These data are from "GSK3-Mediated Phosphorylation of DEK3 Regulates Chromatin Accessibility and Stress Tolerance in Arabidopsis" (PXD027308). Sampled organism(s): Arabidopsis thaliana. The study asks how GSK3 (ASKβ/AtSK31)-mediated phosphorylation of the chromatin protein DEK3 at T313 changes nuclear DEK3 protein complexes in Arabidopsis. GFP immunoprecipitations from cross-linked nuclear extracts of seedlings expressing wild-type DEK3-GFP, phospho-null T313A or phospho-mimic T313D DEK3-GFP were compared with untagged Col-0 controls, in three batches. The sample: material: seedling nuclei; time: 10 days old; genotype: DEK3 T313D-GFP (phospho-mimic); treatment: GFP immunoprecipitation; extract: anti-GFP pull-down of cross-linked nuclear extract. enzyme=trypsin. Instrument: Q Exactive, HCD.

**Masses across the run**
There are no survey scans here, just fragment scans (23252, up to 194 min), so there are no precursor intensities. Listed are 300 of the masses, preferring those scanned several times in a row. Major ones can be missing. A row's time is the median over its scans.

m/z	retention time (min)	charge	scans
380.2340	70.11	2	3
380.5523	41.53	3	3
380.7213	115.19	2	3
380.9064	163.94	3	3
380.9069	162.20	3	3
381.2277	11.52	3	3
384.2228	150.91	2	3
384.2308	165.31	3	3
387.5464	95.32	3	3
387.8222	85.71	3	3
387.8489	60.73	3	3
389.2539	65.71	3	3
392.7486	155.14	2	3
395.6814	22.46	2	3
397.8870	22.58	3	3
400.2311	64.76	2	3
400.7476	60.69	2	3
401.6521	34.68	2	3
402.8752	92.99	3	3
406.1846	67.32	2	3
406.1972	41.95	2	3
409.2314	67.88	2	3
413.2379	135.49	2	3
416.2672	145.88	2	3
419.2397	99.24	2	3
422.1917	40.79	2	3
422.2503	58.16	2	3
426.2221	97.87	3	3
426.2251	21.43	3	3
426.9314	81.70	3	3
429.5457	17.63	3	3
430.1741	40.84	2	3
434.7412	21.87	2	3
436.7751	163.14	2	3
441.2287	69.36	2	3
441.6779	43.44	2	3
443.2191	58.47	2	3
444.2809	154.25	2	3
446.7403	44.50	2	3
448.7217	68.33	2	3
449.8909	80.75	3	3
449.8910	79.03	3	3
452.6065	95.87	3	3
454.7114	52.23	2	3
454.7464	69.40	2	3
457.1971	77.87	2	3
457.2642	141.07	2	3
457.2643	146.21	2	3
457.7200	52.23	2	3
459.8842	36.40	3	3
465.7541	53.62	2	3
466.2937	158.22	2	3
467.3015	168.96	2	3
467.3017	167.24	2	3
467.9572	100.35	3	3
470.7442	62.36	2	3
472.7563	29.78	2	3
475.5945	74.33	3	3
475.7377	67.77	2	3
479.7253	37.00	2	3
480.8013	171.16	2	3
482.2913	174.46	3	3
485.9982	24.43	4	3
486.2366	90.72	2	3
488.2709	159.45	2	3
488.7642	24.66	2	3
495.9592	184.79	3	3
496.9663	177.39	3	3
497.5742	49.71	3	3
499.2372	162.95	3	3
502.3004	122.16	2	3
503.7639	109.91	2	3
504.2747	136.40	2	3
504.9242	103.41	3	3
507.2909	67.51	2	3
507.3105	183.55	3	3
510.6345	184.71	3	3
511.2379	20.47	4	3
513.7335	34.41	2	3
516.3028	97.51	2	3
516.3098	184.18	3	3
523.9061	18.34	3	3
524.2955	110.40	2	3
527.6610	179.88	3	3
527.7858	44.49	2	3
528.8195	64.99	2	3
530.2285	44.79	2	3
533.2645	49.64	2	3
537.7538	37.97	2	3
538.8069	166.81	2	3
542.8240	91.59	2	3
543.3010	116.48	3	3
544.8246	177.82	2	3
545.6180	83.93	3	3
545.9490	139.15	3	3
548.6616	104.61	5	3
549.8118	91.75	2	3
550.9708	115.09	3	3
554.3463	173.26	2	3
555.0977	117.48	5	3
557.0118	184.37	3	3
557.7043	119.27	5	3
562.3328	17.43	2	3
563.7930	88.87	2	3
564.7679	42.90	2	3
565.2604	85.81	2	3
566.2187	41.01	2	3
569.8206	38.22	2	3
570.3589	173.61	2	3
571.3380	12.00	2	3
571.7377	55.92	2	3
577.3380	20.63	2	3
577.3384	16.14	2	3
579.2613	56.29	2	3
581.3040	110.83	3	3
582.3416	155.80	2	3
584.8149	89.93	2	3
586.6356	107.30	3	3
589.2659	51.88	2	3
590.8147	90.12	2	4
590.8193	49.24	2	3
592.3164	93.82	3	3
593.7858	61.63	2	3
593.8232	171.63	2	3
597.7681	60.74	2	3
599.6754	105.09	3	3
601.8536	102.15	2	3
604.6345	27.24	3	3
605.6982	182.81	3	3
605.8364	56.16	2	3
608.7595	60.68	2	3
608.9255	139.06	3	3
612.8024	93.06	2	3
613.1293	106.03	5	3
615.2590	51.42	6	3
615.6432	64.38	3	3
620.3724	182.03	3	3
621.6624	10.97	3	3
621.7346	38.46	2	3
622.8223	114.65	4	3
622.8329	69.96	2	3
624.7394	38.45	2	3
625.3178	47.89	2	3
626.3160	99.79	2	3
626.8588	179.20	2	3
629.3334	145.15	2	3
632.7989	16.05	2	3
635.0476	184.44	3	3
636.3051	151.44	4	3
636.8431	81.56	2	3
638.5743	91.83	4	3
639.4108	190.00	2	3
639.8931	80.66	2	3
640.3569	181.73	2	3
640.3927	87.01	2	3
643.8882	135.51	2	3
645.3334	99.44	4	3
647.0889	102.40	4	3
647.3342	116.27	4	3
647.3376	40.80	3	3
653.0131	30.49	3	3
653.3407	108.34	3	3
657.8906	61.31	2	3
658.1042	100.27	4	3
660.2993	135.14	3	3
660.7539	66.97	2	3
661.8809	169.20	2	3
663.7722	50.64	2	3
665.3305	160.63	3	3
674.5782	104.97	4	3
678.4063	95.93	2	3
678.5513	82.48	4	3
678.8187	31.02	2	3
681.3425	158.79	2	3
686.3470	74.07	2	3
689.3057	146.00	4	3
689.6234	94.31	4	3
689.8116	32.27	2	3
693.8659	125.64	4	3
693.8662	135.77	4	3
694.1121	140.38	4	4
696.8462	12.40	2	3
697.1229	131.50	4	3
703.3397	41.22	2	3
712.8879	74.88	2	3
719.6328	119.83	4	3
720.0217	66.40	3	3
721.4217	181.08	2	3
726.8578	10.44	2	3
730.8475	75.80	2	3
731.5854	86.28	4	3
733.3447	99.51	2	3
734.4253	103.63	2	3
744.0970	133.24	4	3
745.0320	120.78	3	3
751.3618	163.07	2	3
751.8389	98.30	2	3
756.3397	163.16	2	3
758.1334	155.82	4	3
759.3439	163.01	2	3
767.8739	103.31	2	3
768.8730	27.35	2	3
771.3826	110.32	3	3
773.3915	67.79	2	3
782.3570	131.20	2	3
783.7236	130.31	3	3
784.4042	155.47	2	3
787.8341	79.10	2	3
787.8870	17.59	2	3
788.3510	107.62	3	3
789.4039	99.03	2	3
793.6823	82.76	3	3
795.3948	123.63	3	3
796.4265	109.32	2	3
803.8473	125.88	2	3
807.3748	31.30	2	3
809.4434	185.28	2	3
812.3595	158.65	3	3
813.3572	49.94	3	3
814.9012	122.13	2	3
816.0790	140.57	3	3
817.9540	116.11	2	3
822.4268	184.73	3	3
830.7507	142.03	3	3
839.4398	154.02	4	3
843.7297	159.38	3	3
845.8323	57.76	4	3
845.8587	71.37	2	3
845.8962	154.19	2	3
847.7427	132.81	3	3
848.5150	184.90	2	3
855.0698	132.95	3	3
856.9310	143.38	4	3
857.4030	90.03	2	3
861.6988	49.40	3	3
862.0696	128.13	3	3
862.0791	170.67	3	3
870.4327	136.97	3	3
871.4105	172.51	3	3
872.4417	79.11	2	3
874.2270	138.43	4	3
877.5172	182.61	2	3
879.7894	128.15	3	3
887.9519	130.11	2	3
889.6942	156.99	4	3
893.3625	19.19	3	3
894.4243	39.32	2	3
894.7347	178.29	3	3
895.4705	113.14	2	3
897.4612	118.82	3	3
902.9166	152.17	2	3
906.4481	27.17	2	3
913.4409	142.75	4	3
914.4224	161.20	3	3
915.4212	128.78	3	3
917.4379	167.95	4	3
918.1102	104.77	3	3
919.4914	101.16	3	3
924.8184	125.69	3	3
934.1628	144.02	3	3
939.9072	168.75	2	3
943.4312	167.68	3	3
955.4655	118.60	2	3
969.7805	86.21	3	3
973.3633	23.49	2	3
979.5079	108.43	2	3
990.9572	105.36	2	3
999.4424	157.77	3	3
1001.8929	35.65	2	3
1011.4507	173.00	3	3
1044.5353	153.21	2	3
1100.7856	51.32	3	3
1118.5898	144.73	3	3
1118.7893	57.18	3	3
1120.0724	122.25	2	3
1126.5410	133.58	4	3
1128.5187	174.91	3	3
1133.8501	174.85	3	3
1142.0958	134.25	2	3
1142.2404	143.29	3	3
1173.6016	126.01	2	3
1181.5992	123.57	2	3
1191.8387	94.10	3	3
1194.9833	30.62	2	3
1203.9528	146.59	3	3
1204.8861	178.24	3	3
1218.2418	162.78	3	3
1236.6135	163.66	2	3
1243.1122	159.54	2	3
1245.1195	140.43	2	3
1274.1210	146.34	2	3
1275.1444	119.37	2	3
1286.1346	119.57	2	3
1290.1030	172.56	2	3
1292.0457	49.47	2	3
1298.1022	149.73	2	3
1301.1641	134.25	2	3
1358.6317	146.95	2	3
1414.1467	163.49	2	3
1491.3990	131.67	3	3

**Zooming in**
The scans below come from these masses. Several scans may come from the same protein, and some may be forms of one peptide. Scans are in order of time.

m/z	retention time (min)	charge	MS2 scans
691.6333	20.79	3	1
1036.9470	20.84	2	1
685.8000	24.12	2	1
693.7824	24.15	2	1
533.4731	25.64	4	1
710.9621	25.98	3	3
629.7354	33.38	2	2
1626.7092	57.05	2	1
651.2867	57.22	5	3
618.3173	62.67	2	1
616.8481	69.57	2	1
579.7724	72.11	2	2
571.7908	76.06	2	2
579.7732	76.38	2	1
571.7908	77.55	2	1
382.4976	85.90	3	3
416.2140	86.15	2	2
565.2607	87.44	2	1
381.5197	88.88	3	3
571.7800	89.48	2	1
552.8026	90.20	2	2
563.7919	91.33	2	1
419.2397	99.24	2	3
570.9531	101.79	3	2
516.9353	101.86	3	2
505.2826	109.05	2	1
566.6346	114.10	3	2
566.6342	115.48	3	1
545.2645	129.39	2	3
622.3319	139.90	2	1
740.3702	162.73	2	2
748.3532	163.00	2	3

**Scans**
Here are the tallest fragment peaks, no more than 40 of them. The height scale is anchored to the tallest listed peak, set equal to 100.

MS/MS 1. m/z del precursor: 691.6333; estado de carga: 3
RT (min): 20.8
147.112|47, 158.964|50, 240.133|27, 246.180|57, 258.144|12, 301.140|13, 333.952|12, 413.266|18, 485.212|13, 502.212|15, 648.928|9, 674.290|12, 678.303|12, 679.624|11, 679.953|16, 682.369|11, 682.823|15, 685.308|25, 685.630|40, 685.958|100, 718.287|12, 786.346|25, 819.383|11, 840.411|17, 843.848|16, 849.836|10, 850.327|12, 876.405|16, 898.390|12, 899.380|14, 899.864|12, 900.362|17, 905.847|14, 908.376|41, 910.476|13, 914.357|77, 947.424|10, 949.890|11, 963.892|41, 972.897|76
Rank 1: KEEDSEKEEAGGSGGGEEVK + a sodium ion in place of a proton (+21.982 Da) (site open) - 90%
Ion assignments: y1 147.112, b2-H2O 240.133, y2 246.180, b2 258.144, y6-NH3^2 301.140, b4 502.212, y14^2 678.303, parent-H2O^3 685.630, parent-NH3^3 685.958, b6 718.287, y16^2 786.346, y9 819.383, y17^2 843.848, b17^2 849.836, y10 876.405, y18-NH3^2 899.864, y18-NH3^2 isotope 900.362, b18-NH3^2 905.847, y18^2 908.376, b18^2 914.357, b19^2 963.892, y19^2 972.897

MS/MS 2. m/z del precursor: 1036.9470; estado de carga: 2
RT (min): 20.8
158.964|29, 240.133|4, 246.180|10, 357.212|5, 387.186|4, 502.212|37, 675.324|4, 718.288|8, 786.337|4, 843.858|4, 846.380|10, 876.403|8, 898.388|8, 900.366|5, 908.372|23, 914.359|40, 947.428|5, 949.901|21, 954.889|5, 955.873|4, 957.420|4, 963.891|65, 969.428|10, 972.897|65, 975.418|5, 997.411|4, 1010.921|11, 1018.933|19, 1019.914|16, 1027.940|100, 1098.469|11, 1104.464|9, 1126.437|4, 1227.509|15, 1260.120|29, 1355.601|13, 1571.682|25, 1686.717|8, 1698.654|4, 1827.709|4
Same neutral mass as scan 1, at another charge and at about the same time. The peaks in common include that scan's b18^2, b19^2, y2, y10, y16^2, y17^2, y18^2 and y19^2.
Rank 1: KEEDSEKEEAGGSGGGEEVK plus a sodium ion in place of a proton (+21.982 Da), site not determined - 90%
Ion assignments: b2-H2O 240.133, y2 246.180, y3-H2O 357.212, b3 387.186, b4 502.212, y7 675.324, b6 718.288, y16^2 786.337, y17^2 843.858, b7 846.380, y10 876.403, y18^2 908.372, b18^2 914.359, y11 947.428, b19-H2O^2 954.889, b8-H2O 957.420, b19^2 963.891, y19^2 972.897, b8 975.418, parent-H2O^2 1027.940, y12 1098.469, b9 1126.437, y13 1227.509, y14 1355.601, y16 1571.682, y17 1686.717, b17 1698.654, b18 1827.709

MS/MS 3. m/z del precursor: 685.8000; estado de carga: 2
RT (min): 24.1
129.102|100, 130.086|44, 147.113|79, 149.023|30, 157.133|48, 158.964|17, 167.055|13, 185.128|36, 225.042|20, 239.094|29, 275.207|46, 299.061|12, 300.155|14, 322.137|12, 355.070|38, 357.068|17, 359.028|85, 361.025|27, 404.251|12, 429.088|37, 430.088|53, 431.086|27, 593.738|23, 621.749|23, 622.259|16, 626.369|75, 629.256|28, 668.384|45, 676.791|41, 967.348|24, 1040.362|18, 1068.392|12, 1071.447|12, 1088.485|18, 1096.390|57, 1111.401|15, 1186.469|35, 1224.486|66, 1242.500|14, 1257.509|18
Rank 1: LADEEEEEEKK and a sodium ion in place of a proton (+21.982 Da), position not fixed by the fragments - 90%
Ion assignments: y1-H2O 129.102, y1-NH3 130.086, y1 147.113, a2 157.133, b2 185.128, y2 275.207, b3 300.155, y3 404.251, y9^2 593.738, y10^2 629.256, parent-H2O^2 676.791, b8 967.348, a9 1068.392, y8 1071.447, b9 1096.390, y9 1186.469, b10 1224.486, y10 1257.509

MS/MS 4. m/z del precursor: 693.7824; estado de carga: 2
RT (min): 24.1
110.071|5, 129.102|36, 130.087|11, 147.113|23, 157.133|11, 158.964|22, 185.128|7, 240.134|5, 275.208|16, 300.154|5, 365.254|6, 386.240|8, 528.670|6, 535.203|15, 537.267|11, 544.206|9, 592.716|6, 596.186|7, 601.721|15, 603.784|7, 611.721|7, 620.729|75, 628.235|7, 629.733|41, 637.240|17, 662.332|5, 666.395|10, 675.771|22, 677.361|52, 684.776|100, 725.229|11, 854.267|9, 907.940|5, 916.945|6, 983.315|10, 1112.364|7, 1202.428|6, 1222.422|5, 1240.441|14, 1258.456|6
Against scan 3, this peptide measures about 15.96 Da heavier. The peaks in common include that scan's b2, b3, y1 and y2. Moved by the same mass, divided by the ion's charge: scan 3's b8 to 983.315, b9 to 1112.364, b10 to 1240.441, y9 to 1202.428, y9^2 to 601.721.
Rank 1: LADEEEEEEKK with a calcium ion in place of two protons (+37.947 Da); the site is not settled - 90%
Ion assignments: y1-H2O 129.102, y1-NH3 130.087, y1 147.113, a2 157.133, b2 185.128, y2 275.208, b3 300.154, y3-H2O 386.240, y8-H2O^2 535.203, y8^2 544.206, y9-H2O^2 592.716, b5 596.186, y9^2 601.721, b10-H2O^2 611.721, b10^2 620.729, y10-H2O^2 628.235, y10^2 637.240, y5 662.332, parent-H2O^2 684.776, b6 725.229, b7 854.267, b8 983.315, b9 1112.364, y9 1202.428, b10 1240.441

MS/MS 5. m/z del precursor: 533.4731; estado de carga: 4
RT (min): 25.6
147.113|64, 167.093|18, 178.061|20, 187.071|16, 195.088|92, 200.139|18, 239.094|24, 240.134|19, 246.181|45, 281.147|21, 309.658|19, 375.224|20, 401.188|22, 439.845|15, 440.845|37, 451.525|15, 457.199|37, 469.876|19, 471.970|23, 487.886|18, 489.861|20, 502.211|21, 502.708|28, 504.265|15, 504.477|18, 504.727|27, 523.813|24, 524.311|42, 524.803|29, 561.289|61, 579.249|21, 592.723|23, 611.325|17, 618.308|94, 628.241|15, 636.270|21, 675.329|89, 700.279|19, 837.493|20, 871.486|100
Compared with scan 2, this peptide measures about 57.98 Da heavier. The peaks in common include that scan's b4, y2 and y7.
Rank 1: KEEDS(ph)EKEEAGGSGGGEEVK - 95%
Ion assignments: y1 147.113, internal GE 187.071, b2-H2O 240.134, y2 246.181, y5^2 281.147, y6^2 309.658, y3 375.224, y9-H2O^2 401.188, b4 502.211, y4 504.265, y5 561.289, b10-H3PO4^2 579.249, b9^2 592.723, y6 618.308, b10^2 628.241, b12-H3PO4^2 636.270, y7 675.329, b6-H3PO4 700.279

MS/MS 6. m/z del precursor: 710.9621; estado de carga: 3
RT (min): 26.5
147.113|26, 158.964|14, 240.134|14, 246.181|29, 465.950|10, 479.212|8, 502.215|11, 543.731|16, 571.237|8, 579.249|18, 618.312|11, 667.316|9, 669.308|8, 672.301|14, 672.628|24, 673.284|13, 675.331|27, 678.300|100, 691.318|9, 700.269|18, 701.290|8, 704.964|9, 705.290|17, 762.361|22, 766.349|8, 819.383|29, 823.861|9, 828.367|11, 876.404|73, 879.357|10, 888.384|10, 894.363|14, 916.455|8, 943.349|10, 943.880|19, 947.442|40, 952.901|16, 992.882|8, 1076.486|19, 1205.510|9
The same neutral mass as scan 5, at another charge. Shared peaks include that scan's b4, y1, y2, y6 and y7.
Rank 1: KEEDS(ph)EKEEAGGSGGGEEVK - 99%
Ion assignments: y1 147.113, b2-H2O 240.134, y2 246.181, b8-H3PO4^2 479.212, b4 502.215, b9-H3PO4^2 543.731, b5-H3PO4 571.237, b10-H3PO4^2 579.249, y6 618.312, y14^2 667.316, y7 675.331, parent-H3PO4^3 678.300, b6-H3PO4 700.269, parent-H2O^3 704.964, parent-NH3^3 705.290, y8 762.361, y16-H3PO4^2 766.349, y9 819.383, y17-H3PO4^2 823.861, b7-H3PO4 828.367, y10 876.404, y18-H3PO4^2 888.384, b18-H3PO4^2 894.363, b18^2 943.349, y11 947.442, y19-H3PO4^2 952.901, b19^2 992.882, y12 1076.486

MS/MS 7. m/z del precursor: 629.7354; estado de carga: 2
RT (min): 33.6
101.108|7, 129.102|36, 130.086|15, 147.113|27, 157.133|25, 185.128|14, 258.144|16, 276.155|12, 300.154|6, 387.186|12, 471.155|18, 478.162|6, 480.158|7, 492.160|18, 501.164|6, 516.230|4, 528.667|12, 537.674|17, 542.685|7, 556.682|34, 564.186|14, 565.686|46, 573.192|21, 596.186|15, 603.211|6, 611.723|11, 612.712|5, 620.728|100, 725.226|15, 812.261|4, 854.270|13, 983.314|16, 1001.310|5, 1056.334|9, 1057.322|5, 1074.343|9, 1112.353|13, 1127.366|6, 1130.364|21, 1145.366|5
Relative to scan 4, the neutral mass is about 128.09 Da lighter. Recurring here: that scan's b2, b3, b5, b6, b7, b8, b9 and y1. Moved by the same mass, divided by the ion's charge: scan 4's y8^2 to 480.158 (y7^2 here), y9 to 1074.343 (y8 here), y9^2 to 537.674 (y8^2 here), y10^2 to 573.192 (y9^2 here).
Rank 1: LADEEEEEEK, carrying a calcium ion in place of two protons (+37.947 Da) at an undetermined site - 90%
Ion assignments: Imm-K 101.108, y1-H2O 129.102, y1-NH3 130.086, y1 147.113, a2 157.133, b2 185.128, y2-H2O 258.144, y2 276.155, b3 300.154, y3-H2O 387.186, y7-H2O^2 471.155, y7^2 480.158, y4-H2O 516.230, y8-H2O^2 528.667, y8^2 537.674, y9-H2O^2 564.186, y9^2 573.192, b5 596.186, parent-H2O^2 620.728, b6 725.226, y6-H2O 812.261, b7 854.270, b8 983.314, y8-H2O 1056.334, y8-NH3 1057.322, y8 1074.343, b9 1112.353, y9-H2O 1127.366, y9 1145.366

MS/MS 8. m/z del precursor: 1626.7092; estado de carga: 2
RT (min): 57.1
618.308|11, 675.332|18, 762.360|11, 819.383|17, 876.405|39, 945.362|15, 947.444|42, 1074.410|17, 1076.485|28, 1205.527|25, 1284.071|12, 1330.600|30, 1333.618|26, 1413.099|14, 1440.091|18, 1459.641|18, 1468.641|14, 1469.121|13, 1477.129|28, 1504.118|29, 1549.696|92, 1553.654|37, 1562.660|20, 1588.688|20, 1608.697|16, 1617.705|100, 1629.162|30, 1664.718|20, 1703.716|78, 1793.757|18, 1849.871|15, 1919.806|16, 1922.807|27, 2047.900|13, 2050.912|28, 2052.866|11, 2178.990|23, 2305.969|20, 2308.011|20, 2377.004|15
Against scan 6, the neutral mass is about 1121.54 Da heavier. Recurring here: scan 6's y6, y7, y8, y9, y10, y11 and y12. Shifted by that mass, divided by the ion's charge: scan 6's b18^2 to 1504.118 (b28^2 here), b19^2 to 1553.654 (b29^2 here).
Rank 1: LADEEEEEEKKEEDSEKEEAGGSGGGEEVK - 99%
Ion assignments: y6 618.308, y7 675.332, y8 762.360, y9 819.383, y10 876.405, b8 945.362, y11 947.444, b9 1074.410, y12 1076.485, y13 1205.527, b11 1330.600, y14 1333.618, b12 1459.641, y27^2 1477.129, b28^2 1504.118, y16 1549.696, b29^2 1553.654, b13 1588.688, parent-H2O^2 1617.705, y17 1664.718, b14 1703.716, y18 1793.757, y19 1922.807, b17 2047.900, y20 2050.912, y21 2178.990, b19 2305.969, b20 2377.004

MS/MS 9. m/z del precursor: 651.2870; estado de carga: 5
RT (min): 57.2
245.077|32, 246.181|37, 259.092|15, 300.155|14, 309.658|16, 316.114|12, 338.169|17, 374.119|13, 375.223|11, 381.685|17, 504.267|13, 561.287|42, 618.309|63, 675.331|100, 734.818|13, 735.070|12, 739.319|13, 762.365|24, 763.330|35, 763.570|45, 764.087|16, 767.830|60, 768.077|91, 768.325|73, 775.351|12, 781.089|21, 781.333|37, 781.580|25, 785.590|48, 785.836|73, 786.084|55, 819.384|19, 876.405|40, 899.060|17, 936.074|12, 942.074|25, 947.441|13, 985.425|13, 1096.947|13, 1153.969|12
The same neutral mass as scan 8, in a different charge state and at about the same time. The peaks in common include scan 8's y6, y7, y8, y9, y10 and y11.
Rank 1: LADEEEEEEKKEEDSEKEEAGGSGGGEEVK - 90%
Ion assignments: internal DE 245.077, y2 246.181, internal EE 259.092, b3 300.155, y6^2 309.658, internal ADE 316.114, y7^2 338.169, internal DEE 374.119, y3 375.223, y8^2 381.685, y4 504.267, y5 561.287, y6 618.309, y7 675.331, y8 762.365, y16^2 775.351, b13-H2O^2 785.836, y9 819.384, y10 876.405, y25^3 899.060, y26^3 942.074, y11 947.441

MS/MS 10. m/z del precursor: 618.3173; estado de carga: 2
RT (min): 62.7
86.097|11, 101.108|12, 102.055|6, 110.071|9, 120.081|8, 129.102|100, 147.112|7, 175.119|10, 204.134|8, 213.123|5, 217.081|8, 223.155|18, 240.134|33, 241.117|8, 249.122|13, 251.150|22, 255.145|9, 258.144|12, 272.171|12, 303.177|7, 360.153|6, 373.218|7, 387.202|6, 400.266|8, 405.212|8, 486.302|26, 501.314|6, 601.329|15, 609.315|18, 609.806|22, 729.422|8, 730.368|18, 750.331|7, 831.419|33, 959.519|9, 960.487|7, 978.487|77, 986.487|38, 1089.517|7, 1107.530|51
Rank 1: KEFTEDLTPR - 99%
Ion assignments: Imm-L/I 86.097, a1 101.108, Imm-E 102.055, Imm-F 120.081, y1 175.119, b2-H2O 240.134, b2-NH3 241.117, internal FT 249.122, y2-NH3 255.145, b2 258.144, y2 272.171, y3 373.218, b3-H2O 387.202, b3 405.212, y4 486.302, y5 601.329, parent-H2O^2 609.315, parent-NH3^2 609.806, y6 730.368, b6 750.331, y7 831.419, y8 978.487, y9-H2O 1089.517, y9 1107.530

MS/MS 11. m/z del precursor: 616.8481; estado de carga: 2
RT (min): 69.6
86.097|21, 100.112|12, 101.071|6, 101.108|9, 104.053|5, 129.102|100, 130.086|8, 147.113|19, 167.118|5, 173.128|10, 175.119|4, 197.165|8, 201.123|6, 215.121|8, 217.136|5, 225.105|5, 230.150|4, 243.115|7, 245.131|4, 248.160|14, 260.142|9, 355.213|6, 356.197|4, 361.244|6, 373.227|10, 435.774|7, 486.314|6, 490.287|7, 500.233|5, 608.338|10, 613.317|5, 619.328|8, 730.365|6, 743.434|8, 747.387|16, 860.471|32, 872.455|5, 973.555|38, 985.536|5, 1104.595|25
Rank 1: KMIIQEELTK - 99%
Ion assignments: Imm-L/I 86.097, Imm-Q 101.071, a1 101.108, Imm-M 104.053, y1-H2O 129.102, y1-NH3 130.086, y1 147.113, internal MI-CO 217.136, y2-H2O 230.150, b2-NH3 243.115, internal MI 245.131, y2 248.160, b2 260.142, b3-H2O 355.213, b3-NH3 356.197, y3 361.244, b3 373.227, b4 486.314, y4 490.287, internal IQEE 500.233, parent-NH3^2 608.338, y5 619.328, y6-NH3 730.365, y6 747.387, y7 860.471, b7 872.455, y8 973.555, b8 985.536, y9 1104.595

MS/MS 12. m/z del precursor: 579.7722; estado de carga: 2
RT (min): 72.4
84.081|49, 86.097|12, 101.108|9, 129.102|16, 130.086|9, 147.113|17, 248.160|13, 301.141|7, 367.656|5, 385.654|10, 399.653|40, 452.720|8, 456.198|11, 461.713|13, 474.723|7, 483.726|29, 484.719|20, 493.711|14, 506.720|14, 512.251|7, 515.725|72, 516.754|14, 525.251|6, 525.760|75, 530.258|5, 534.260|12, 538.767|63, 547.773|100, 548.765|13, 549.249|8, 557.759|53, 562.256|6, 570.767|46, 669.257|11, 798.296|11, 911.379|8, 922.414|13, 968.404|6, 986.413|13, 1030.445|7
Rank 1: M(ox)IIQEELTK and a calcium ion in place of two protons (+37.947 Da), position not fixed by the fragments - 40% or something else - 60%
Ion assignments: Imm-K-NH3 84.081, Imm-L/I 86.097, Imm-K 101.108, y1-H2O 129.102, y1-NH3 130.086, y1 147.113, y2 248.160, parent-CH4SO^2 547.773, parent-H2O^2 570.767, b5 669.257, b6 798.296, b7 911.379

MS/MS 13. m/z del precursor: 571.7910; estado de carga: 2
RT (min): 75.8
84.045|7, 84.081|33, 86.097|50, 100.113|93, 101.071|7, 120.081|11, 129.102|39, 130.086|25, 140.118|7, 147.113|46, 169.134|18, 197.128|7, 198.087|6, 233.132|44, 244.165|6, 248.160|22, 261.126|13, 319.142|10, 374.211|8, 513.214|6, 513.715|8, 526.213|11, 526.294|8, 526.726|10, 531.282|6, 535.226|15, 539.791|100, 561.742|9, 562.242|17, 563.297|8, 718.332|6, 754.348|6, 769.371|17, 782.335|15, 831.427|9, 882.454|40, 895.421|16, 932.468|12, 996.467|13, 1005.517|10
Compared with scan 11, the neutral mass is about 90.11 Da lighter. Shared peaks include that scan's y1 and y2. Moved by the same mass: that scan's b7 to 782.335 (b6 here), b8 to 895.421 (b7 here).
Rank 1: M(ox)IIQEELTK, carrying a sodium ion in place of a proton (+21.982 Da) at an undetermined site - 90%
Ion assignments: Imm-E-H2O 84.045, Imm-K-NH3 84.081, Imm-L/I 86.097, Imm-Q 101.071, y1-H2O 129.102, y1-NH3 130.086, y1 147.113, b2-CH4SO 197.128, a2 233.132, y2 248.160, b2 261.126, b3 374.211, parent-CH4SO^2 539.791, y6 769.371, b6 782.335, b7-CH4SO 831.427, y7 882.454, b7 895.421, b8-CH4SO 932.468, b8 996.467

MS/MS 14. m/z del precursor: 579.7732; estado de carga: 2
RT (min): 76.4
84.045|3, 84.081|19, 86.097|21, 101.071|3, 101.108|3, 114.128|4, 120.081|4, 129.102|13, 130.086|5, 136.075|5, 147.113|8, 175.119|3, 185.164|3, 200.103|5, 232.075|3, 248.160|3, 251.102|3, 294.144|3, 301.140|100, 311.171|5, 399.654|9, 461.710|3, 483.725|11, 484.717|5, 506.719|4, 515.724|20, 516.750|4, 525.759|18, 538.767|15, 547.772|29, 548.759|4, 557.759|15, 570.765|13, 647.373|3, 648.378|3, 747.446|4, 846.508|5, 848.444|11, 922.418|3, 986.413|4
Rank 1: M(ox)IIQEELTK, carrying a calcium ion in place of two protons (+37.947 Da) at an undetermined site - 35% or something else - 65%
Ion assignments: Imm-E-H2O 84.045, Imm-K-NH3 84.081, Imm-L/I 86.097, Imm-Q 101.071, Imm-K 101.108, y1-H2O 129.102, y1-NH3 130.086, y1 147.113, y2 248.160, parent-CH4SO^2 547.772, parent-H2O^2 570.765

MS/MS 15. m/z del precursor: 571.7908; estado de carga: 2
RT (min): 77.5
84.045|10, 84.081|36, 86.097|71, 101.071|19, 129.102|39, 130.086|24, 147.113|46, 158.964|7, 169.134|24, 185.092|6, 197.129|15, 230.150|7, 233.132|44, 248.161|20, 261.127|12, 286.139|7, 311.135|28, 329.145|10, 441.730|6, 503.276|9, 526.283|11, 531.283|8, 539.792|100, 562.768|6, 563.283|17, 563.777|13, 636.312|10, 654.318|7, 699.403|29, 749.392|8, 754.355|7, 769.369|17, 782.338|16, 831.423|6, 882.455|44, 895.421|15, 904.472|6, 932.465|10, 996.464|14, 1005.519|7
The same precursor as scan 13, but 2 min later. A modification may sit on another residue here, which would move the fragments between the two sites. Shared peaks include that scan's b2, b6, b7, b8, y1, y2, y6 and y7.
Rank 1: M(ox)IIQEELTK with a sodium ion in place of a proton (+21.982 Da) (unlocalised) - 90%
Ion assignments: Imm-E-H2O 84.045, Imm-K-NH3 84.081, Imm-L/I 86.097, Imm-Q 101.071, y1-H2O 129.102, y1-NH3 130.086, y1 147.113, b2-CH4SO 197.129, y2-H2O 230.150, a2 233.132, y2 248.161, b2 261.127, y7^2 441.730, parent-CH4SO^2 539.792, parent-NH3^2 563.283, y6 769.369, b6 782.338, b7-CH4SO 831.423, y7 882.455, b7 895.421, b8-CH4SO 932.465, b8 996.464

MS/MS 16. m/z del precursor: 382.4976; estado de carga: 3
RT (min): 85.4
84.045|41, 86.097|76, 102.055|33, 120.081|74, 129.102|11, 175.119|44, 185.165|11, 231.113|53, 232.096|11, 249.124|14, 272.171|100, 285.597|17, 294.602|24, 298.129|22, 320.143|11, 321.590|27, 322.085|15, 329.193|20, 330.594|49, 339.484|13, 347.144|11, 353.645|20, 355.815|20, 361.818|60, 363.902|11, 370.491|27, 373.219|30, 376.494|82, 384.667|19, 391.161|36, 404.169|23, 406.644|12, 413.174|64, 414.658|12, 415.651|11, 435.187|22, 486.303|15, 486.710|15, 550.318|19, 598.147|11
Relative to scan 10, the neutral mass is about 90.15 Da lighter. The peaks in common include scan 10's y1, y2, y3 and y4.
Rank 1: EFTEDLTPR with a calcium ion in place of two protons (+37.947 Da); the site is not settled - 90%
Ion assignments: Imm-E-H2O 84.045, Imm-L/I 86.097, a1 102.055, Imm-F 120.081, y1 175.119, a2 249.124, y2 272.171, y5^2 320.143, y8^3 339.484, y3 373.219, parent-H2O^3 376.494, y6^2 384.667, y7^2 435.187, y4 486.303

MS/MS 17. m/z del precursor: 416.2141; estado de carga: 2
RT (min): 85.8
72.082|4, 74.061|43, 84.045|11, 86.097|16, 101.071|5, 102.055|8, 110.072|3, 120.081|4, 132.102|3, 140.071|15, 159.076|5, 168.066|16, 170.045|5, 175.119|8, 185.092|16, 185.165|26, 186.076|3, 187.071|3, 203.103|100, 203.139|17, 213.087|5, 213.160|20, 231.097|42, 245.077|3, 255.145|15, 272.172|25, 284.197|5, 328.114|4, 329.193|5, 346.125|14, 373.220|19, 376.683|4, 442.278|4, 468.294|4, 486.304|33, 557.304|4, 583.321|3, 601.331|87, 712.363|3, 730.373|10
Against scan 10, the neutral mass is about 404.21 Da lighter. Shared peaks include that scan's y1, y2, y3, y4, y5 and y6. Moved by the same mass: that scan's b6 to 346.125 (b3 here).
Rank 1: TEDLTPR - 99%
Ion assignments: a1 74.061, Imm-E-H2O 84.045, Imm-L/I 86.097, Imm-E 102.055, y1 175.119, a2 203.103, b2-H2O 213.087, b2 231.097, internal ED 245.077, y2-NH3 255.145, y2 272.172, b3-H2O 328.114, b3 346.125, y3 373.220, y4-H2O 468.294, y4 486.304, y5-H2O 583.321, y5 601.331, y6-H2O 712.363, y6 730.373

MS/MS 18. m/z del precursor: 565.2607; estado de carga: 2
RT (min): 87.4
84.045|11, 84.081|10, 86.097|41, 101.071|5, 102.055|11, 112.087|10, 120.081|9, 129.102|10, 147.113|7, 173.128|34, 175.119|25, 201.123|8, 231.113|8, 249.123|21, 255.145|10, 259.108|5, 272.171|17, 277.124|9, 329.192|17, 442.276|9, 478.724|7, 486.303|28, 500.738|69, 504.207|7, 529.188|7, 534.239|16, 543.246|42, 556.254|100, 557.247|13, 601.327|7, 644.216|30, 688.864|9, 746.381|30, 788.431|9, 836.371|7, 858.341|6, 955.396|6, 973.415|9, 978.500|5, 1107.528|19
Against scan 16, the neutral mass is about 15.96 Da lighter. The peaks in common include that scan's y1, y2 and y4.
Rank 1: EFTEDLTPR + a sodium ion in place of a proton (+21.982 Da) (site open) - 90%
Ion assignments: Imm-E-H2O 84.045, Imm-L/I 86.097, a1 102.055, Imm-R-NH3 112.087, Imm-F 120.081, y1 175.119, a2 249.123, y2-NH3 255.145, b2-H2O 259.108, y2 272.171, y4 486.303, y8^2 500.738, b4 529.188, parent-H2O^2 556.254, y5 601.327, b5 644.216, y7-NH3 836.371, b7 858.341, b8 955.396

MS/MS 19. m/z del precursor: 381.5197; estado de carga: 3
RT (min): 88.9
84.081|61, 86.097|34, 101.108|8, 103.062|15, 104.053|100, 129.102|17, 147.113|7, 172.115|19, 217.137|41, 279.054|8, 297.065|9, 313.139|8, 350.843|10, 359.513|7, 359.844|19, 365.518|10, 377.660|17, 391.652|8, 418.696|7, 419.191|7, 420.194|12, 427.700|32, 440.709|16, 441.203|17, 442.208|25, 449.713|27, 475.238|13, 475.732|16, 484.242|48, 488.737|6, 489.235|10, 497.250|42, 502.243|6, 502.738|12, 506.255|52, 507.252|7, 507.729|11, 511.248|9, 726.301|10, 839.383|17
Rank 1: not identified

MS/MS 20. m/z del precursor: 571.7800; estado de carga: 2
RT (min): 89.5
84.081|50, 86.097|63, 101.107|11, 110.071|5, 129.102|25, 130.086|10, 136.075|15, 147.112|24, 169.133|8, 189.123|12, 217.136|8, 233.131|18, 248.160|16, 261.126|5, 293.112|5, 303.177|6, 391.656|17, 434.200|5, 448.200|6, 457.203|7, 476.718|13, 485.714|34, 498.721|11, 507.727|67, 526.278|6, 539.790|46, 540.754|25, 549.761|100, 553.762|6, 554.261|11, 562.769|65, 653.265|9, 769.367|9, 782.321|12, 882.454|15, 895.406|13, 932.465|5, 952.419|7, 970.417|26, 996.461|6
Rank 1: MIIQEELTK plus a potassium ion in place of a proton (+37.956 Da), site not determined - 30% or something else - 70%
Ion assignments: Imm-K-NH3 84.081, Imm-L/I 86.097, Imm-K 101.107, y1-H2O 129.102, y1-NH3 130.086, y1 147.112, a2 217.136, y2 248.160, parent-H2O^2 562.769, b5 653.265, b6 782.321, b7 895.406, b8 996.461

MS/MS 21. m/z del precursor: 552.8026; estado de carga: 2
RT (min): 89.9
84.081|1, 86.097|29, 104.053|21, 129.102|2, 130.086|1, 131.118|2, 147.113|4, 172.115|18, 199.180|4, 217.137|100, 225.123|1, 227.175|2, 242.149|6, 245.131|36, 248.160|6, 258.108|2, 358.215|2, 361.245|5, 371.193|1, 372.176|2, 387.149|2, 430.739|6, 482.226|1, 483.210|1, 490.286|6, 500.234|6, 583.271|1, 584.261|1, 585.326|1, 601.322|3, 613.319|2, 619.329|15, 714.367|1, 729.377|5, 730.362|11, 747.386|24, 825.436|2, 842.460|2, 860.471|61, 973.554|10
Against scan 11, the neutral mass is about 128.09 Da lighter. The peaks in common include that scan's y1, y2, y3, y4, y5, y6, y7 and y8. Shifted by that mass: that scan's b3 to 245.131 (b2 here), b4 to 358.215 (b3 here).
Rank 1: MIIQEELTK - 99%
Ion assignments: Imm-K-NH3 84.081, Imm-L/I 86.097, Imm-M 104.053, y1-H2O 129.102, y1-NH3 130.086, y1 147.113, internal II-CO 199.180, a2 217.137, internal II 227.175, internal IQ 242.149, b2 245.131, y2 248.160, internal QE 258.108, b3 358.215, y3 361.245, internal IQE 371.193, internal EEL 372.176, internal QEE 387.149, y7^2 430.739, y4 490.286, internal IQEE 500.234, y5-H2O 601.322, y5 619.329, y6-H2O 729.377, y6-NH3 730.362, y6 747.386, y7-H2O 842.460, y7 860.471, y8 973.554

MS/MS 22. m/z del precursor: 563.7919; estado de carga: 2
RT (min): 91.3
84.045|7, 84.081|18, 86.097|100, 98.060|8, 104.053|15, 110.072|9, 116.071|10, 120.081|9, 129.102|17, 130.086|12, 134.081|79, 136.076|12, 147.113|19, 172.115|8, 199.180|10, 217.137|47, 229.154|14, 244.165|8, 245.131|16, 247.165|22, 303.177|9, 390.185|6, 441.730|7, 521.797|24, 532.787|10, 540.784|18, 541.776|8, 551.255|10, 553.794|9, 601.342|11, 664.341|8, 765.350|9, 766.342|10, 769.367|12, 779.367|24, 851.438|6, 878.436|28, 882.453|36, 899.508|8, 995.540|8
Compared with scan 15, this peptide measures about 16.00 Da lighter. The peaks in common include scan 15's y1, y6, y7 and y7^2. Moved by the same mass: scan 15's b2 to 245.131, b6 to 766.342.
Rank 1: MIIQEELTK and a sodium ion in place of a proton (+21.982 Da), position not fixed by the fragments - 90%
Ion assignments: Imm-E-H2O 84.045, Imm-K-NH3 84.081, Imm-L/I 86.097, Imm-M 104.053, y1-H2O 129.102, y1-NH3 130.086, y1 147.113, a2 217.137, b2 245.131, y7^2 441.730, b6 766.342, y6 769.367, y7 882.453, y8 995.540

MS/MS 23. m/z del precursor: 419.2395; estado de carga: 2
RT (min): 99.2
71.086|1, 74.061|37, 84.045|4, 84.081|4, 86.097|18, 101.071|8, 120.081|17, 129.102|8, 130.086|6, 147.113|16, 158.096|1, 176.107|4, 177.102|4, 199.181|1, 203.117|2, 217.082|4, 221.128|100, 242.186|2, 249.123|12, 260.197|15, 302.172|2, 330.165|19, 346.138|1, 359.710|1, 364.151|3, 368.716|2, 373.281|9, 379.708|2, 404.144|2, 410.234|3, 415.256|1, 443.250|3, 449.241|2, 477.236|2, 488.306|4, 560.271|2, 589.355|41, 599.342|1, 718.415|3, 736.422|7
Rank 1: TFTDILK - 99%
Ion assignments: a1 74.061, Imm-K-NH3 84.081, Imm-L/I 86.097, Imm-F 120.081, y1-H2O 129.102, y1-NH3 130.086, y1 147.113, internal TD 217.082, a2 221.128, y2-H2O 242.186, b2 249.123, y2 260.197, internal TDI 330.165, internal FTD-H2O 346.138, y6-H2O^2 359.710, internal FTD 364.151, y6^2 368.716, y3 373.281, parent-H2O^2 410.234, internal TDIL 443.250, internal FTDI 477.236, y4 488.306, b5-H2O 560.271, y5 589.355, y6-H2O 718.415, y6 736.422

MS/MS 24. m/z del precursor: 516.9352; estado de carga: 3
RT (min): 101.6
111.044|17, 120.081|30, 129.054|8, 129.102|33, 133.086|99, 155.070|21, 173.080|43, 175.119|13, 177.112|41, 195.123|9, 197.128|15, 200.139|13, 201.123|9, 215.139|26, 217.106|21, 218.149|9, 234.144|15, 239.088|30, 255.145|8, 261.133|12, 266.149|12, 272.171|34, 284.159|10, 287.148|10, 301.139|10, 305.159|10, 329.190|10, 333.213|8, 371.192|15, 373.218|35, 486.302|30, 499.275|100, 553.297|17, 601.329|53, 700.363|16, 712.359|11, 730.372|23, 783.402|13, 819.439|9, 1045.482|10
Relative to scan 10, this peptide measures about 313.16 Da heavier. Recurring here: scan 10's y1, y2, y3, y4, y5 and y6.
Rank 1: ELAKEFTEDLTPR - 99%
Ion assignments: Imm-F 120.081, y1 175.119, a2 215.139, y2-NH3 255.145, y2 272.171, y3 373.218, y4 486.302, b5-H2O 553.297, y5 601.329, b6-H2O 700.363, y6-H2O 712.359, y6 730.372, b9-H2O 1045.482

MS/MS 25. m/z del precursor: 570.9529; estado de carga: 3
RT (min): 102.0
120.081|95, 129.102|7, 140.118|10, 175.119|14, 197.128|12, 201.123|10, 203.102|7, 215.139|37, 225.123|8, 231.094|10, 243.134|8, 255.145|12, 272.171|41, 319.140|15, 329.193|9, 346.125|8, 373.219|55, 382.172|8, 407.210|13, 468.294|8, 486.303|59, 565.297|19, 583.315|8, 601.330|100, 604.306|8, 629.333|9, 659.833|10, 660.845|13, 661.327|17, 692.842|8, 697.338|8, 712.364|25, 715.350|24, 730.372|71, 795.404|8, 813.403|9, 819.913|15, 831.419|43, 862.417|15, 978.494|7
Against scan 24, this peptide measures about 162.05 Da heavier. Recurring here: that scan's y1, y2, y3, y4, y5 and y6.
Rank 1: ELAK(hex)EFTEDLTPR - 85% or something else - 15%
Ion assignments: Imm-F 120.081, y1 175.119, a2 215.139, b2-H2O 225.123, b2 243.134, y2-NH3 255.145, y2 272.171, internal TED 346.125, y3 373.219, y7-H2O^2 407.210, y4-H2O 468.294, y4 486.303, y5-H2O 583.315, y5 601.330, y6-H2O 712.364, b5-H2O 715.350, y6 730.372, y7-H2O 813.403, y7 831.419, b6-H2O 862.417, y8 978.494

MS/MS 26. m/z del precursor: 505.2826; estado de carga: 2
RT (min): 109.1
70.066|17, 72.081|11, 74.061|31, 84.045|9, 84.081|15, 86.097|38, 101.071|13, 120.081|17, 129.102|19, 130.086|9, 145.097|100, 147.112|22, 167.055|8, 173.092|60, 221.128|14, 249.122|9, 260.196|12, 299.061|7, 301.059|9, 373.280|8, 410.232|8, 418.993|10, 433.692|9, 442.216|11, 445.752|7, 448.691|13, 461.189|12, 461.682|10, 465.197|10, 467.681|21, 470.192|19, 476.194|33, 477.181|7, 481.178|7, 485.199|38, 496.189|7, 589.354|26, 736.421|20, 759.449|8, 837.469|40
Compared with scan 23, this peptide measures about 172.09 Da heavier. Shared peaks include scan 23's y1, y2, y3, y5 and y6.
Rank 1: TATFTDILK - 99%
Ion assignments: a1 74.061, Imm-K-NH3 84.081, Imm-L/I 86.097, Imm-F 120.081, y1-H2O 129.102, y1-NH3 130.086, a2 145.097, y1 147.112, b2 173.092, internal TF-CO 221.128, internal TF 249.122, y2 260.196, y3 373.280, y7-H2O^2 410.232, y8-H2O^2 445.752, internal TFTD 465.197, y5 589.354, y6 736.421, y7 837.469

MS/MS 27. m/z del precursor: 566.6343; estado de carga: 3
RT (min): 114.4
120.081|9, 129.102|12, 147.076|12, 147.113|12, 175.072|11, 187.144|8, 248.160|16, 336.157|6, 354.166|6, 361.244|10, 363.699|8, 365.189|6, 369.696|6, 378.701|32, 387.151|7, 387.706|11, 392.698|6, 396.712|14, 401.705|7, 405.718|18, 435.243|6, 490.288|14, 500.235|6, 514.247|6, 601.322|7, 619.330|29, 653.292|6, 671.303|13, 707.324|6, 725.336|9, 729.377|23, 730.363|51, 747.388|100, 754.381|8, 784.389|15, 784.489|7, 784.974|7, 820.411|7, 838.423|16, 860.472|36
Relative to scan 11, this peptide measures about 465.20 Da heavier. Shared peaks include scan 11's y1, y2, y3, y4, y5, y6 and y7. Moved by the same mass: that scan's b2 to 725.336 (b5 here), b3 to 838.423 (b6 here).
Rank 1: SSIK(hex)M(ox)IIQEELTK - 90%
Ion assignments: y1-H2O 129.102, a2 147.076, y1 147.113, b2 175.072, y2 248.160, b5-H2O^2 354.166, y3 361.244, y6-H2O^2 365.189, internal QEE 387.151, y4 490.288, internal IQEE 500.235, y5-H2O 601.322, y5 619.330, b5-H2O 707.324, b5 725.336, y6-H2O 729.377, y6-NH3 730.363, y6 747.388, b6-H2O 820.411, b6 838.423, y7 860.472

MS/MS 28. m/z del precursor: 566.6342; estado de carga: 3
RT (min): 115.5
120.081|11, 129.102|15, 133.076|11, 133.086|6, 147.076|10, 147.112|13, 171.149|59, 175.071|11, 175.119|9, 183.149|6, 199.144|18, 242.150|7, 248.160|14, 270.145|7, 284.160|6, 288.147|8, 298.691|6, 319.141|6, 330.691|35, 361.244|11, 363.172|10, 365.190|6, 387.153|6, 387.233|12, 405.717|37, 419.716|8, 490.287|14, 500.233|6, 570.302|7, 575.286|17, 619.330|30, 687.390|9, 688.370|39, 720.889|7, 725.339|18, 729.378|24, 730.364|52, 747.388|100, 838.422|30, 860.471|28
Same precursor as scan 27. Shared peaks include scan 27's b6, y1, y2, y3, y4, y5, y6 and y7.
Rank 1: SSIK(hex)M(ox)IIQEELTK - 90%
Ion assignments: y1-H2O 129.102, a2 147.076, y1 147.112, b2 175.071, internal IQ 242.150, y2 248.160, b3-H2O 270.145, y3 361.244, b5^2 363.172, y6-H2O^2 365.190, internal QEE 387.153, b6^2 419.716, y4 490.287, internal IQEE 500.233, y5 619.330, b5 725.339, y6-H2O 729.378, y6-NH3 730.364, y6 747.388, b6 838.422, y7 860.471

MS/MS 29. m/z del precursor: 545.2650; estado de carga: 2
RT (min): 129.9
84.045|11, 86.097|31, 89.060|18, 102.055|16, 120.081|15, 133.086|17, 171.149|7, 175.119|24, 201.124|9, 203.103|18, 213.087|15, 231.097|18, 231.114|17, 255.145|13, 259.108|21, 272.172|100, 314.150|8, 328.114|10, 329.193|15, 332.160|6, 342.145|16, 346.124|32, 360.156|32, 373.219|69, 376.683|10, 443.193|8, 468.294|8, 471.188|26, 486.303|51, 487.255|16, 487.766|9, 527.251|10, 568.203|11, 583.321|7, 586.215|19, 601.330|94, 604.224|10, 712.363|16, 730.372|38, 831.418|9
Relative to scan 18, the neutral mass is about 39.99 Da lighter. Recurring here: that scan's y1, y2, y4 and y5. Moved by the same mass: scan 18's b5 to 604.224.
Rank 1: E(-h2o)FTEDLTPR - 70% or EFT(-h2o)EDLTPR - 10% or something else - 20%
The site of the modification is ambiguous.
Ion assignments, assuming the first: a1 84.045, Imm-L/I 86.097, Imm-E 102.055, Imm-F 120.081, y1 175.119, internal TE-CO 203.103, internal TE-H2O 213.087, internal TE 231.097, a2 231.114, y2-NH3 255.145, b2 259.108, y2 272.172, internal TED-H2O 328.114, a3 332.160, b3-H2O 342.145, internal TED 346.124, b3 360.156, y3 373.219, y4-H2O 468.294, b4-H2O 471.188, y4 486.303, y5-H2O 583.321, b5-H2O 586.215, y5 601.330, b5 604.224, y6-H2O 712.363, y6 730.372, y7 831.418

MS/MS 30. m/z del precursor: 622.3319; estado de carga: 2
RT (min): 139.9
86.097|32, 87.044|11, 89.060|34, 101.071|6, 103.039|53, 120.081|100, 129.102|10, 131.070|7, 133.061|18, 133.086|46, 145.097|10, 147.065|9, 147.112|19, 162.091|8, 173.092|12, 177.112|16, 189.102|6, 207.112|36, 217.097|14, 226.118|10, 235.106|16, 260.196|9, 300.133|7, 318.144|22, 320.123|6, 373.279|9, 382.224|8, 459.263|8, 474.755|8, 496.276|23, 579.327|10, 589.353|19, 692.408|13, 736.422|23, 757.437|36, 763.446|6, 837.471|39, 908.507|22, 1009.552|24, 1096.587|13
Compared with scan 26, this peptide measures about 234.10 Da heavier. Recurring here: scan 26's y1, y2, y3, y5, y6 and y7.
Rank 1: FSTATFTDILK - 99%
Ion assignments: Imm-L/I 86.097, Imm-F 120.081, y1-H2O 129.102, internal TA-CO 145.097, y1 147.112, internal TA 173.092, a2 207.112, b2-H2O 217.097, b2 235.106, y2 260.196, b3-H2O 318.144, y3 373.279, y9-H2O^2 496.276, y5 589.353, y6 736.422, y7 837.471, y8 908.507, y9 1009.552, y10 1096.587

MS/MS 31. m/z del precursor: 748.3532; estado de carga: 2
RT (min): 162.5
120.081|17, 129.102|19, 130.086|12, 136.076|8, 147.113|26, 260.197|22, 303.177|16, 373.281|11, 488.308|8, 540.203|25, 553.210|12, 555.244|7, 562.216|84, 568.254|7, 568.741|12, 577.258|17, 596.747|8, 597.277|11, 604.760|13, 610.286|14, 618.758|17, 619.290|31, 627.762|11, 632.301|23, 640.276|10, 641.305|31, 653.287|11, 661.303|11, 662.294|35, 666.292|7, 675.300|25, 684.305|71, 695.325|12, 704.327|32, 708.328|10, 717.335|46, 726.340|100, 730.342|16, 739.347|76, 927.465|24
Rank 1: VDFSTATFTDILK plus a calcium ion in place of two protons (+37.947 Da), site not determined - 40% or something else - 60%
Ion assignments: Imm-F 120.081, y1-H2O 129.102, y1-NH3 130.086, y1 147.113, y2 260.197, y3 373.281, y4 488.308, parent-H2O^2 739.347

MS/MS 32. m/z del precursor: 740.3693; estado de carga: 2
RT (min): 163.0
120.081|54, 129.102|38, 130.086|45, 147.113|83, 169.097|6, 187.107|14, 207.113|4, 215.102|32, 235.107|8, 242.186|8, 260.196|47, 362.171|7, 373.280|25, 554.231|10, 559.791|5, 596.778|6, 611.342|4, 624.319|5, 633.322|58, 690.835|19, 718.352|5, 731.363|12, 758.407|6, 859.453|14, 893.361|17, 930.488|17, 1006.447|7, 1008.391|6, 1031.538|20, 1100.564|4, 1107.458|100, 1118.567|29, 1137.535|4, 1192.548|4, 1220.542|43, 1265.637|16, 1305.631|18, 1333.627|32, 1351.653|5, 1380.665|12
Compared with scan 30, the neutral mass is about 236.07 Da heavier. Shared peaks include scan 30's y1, y2 and y3.
Rank 1: VDFSTATFTDILK + a sodium ion in place of a proton (+21.982 Da) (site open) - 90%
Ion assignments: Imm-F 120.081, y1-H2O 129.102, y1-NH3 130.086, y1 147.113, a2 187.107, internal FS-CO 207.113, b2 215.102, internal FS 235.107, y2-H2O 242.186, y2 260.196, b3 362.171, y3 373.280, y10^2 559.791, y5 611.342, y11-H2O^2 624.319, y11^2 633.322, y12^2 690.835, parent-H2O^2 731.363, y6 758.407, y7 859.453, y8 930.488, y9 1031.538, y10-H2O 1100.564, b10 1107.458, y10 1118.567, a11 1192.548, b11 1220.542, y11 1265.637, a12 1305.631, b12 1333.627, y12 1380.665

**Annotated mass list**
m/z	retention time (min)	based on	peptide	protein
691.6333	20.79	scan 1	KEEDSEKEEAGGSGGGEEVK with a sodium ion in place of a proton (+21.982 Da) (unlocalised)	DEK3
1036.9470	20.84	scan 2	KEEDSEKEEAGGSGGGEEVK with a sodium ion in place of a proton (+21.982 Da) (unlocalised)	DEK3
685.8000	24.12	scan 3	LADEEEEEEKK, carrying a sodium ion in place of a proton (+21.982 Da) at an undetermined site	DEK3
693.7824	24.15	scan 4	LADEEEEEEKK and a calcium ion in place of two protons (+37.947 Da), position not fixed by the fragments	DEK3
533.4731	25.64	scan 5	KEEDS(ph)EKEEAGGSGGGEEVK	DEK3
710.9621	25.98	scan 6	KEEDS(ph)EKEEAGGSGGGEEVK	DEK3
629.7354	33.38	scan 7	LADEEEEEEK + a calcium ion in place of two protons (+37.947 Da) (site open)	DEK3
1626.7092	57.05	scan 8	LADEEEEEEKKEEDSEKEEAGGSGGGEEVK	DEK3
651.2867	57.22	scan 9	LADEEEEEEKKEEDSEKEEAGGSGGGEEVK	DEK3
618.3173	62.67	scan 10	KEFTEDLTPR	DEK3
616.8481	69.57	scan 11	KMIIQEELTK	DEK3
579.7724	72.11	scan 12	M(ox)IIQEELTK plus a calcium ion in place of two protons (+37.947 Da), site not determined (only a guess)	DEK3, if the peptide is right
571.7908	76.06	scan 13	M(ox)IIQEELTK with a sodium ion in place of a proton (+21.982 Da) (unlocalised)	DEK3
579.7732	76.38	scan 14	M(ox)IIQEELTK with a calcium ion in place of two protons (+37.947 Da); the site is not settled (only a guess)	DEK3, if the peptide is right
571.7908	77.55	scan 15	M(ox)IIQEELTK plus a sodium ion in place of a proton (+21.982 Da), site not determined	DEK3
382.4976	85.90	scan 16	EFTEDLTPR and a calcium ion in place of two protons (+37.947 Da), position not fixed by the fragments	DEK3
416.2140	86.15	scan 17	TEDLTPR	DEK3
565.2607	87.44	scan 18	EFTEDLTPR and a sodium ion in place of a proton (+21.982 Da), position not fixed by the fragments	DEK3
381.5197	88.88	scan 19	not assigned	-
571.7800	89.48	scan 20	MIIQEELTK, carrying a potassium ion in place of a proton (+37.956 Da) at an undetermined site (only a guess)	DEK3, if the peptide is right
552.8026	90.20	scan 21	MIIQEELTK	DEK3
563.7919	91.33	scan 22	MIIQEELTK + a sodium ion in place of a proton (+21.982 Da) (site open)	DEK3
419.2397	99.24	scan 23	TFTDILK	DEK3 (or a close relative)
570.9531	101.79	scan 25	ELAK(hex)EFTEDLTPR	DEK3
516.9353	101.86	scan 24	ELAKEFTEDLTPR	DEK3
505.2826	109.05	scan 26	TATFTDILK	DEK3 (or a close relative)
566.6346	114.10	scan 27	SSIK(hex)M(ox)IIQEELTK	DEK3
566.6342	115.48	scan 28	SSIK(hex)M(ox)IIQEELTK	DEK3
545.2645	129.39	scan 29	E(-h2o)FTEDLTPR (site uncertain)	DEK3
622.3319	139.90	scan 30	FSTATFTDILK	DEK3
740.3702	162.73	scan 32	VDFSTATFTDILK + a sodium ion in place of a proton (+21.982 Da) (site open)	DEK3
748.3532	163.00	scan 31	VDFSTATFTDILK with a calcium ion in place of two protons (+37.947 Da) (unlocalised) (only a guess)	DEK3, if the peptide is right

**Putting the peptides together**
- Scans 1, 2, 3, 4, 5, 6, 7, 8, 9, 10, 11, 13, 15, 16, 17, 18, 21, 22, 23, 24, 25, 26, 27, 28, 29, 30 and 32: 15 peptides of DEK domain-containing chromatin-associated protein 3 (DEK3, Q9SUA1). These scans cover residues 693-718 and 720-762 of its 763 residues. 2 of the peptides could also come from a close relative. Scans 12, 14, 20 and 31 may belong here too.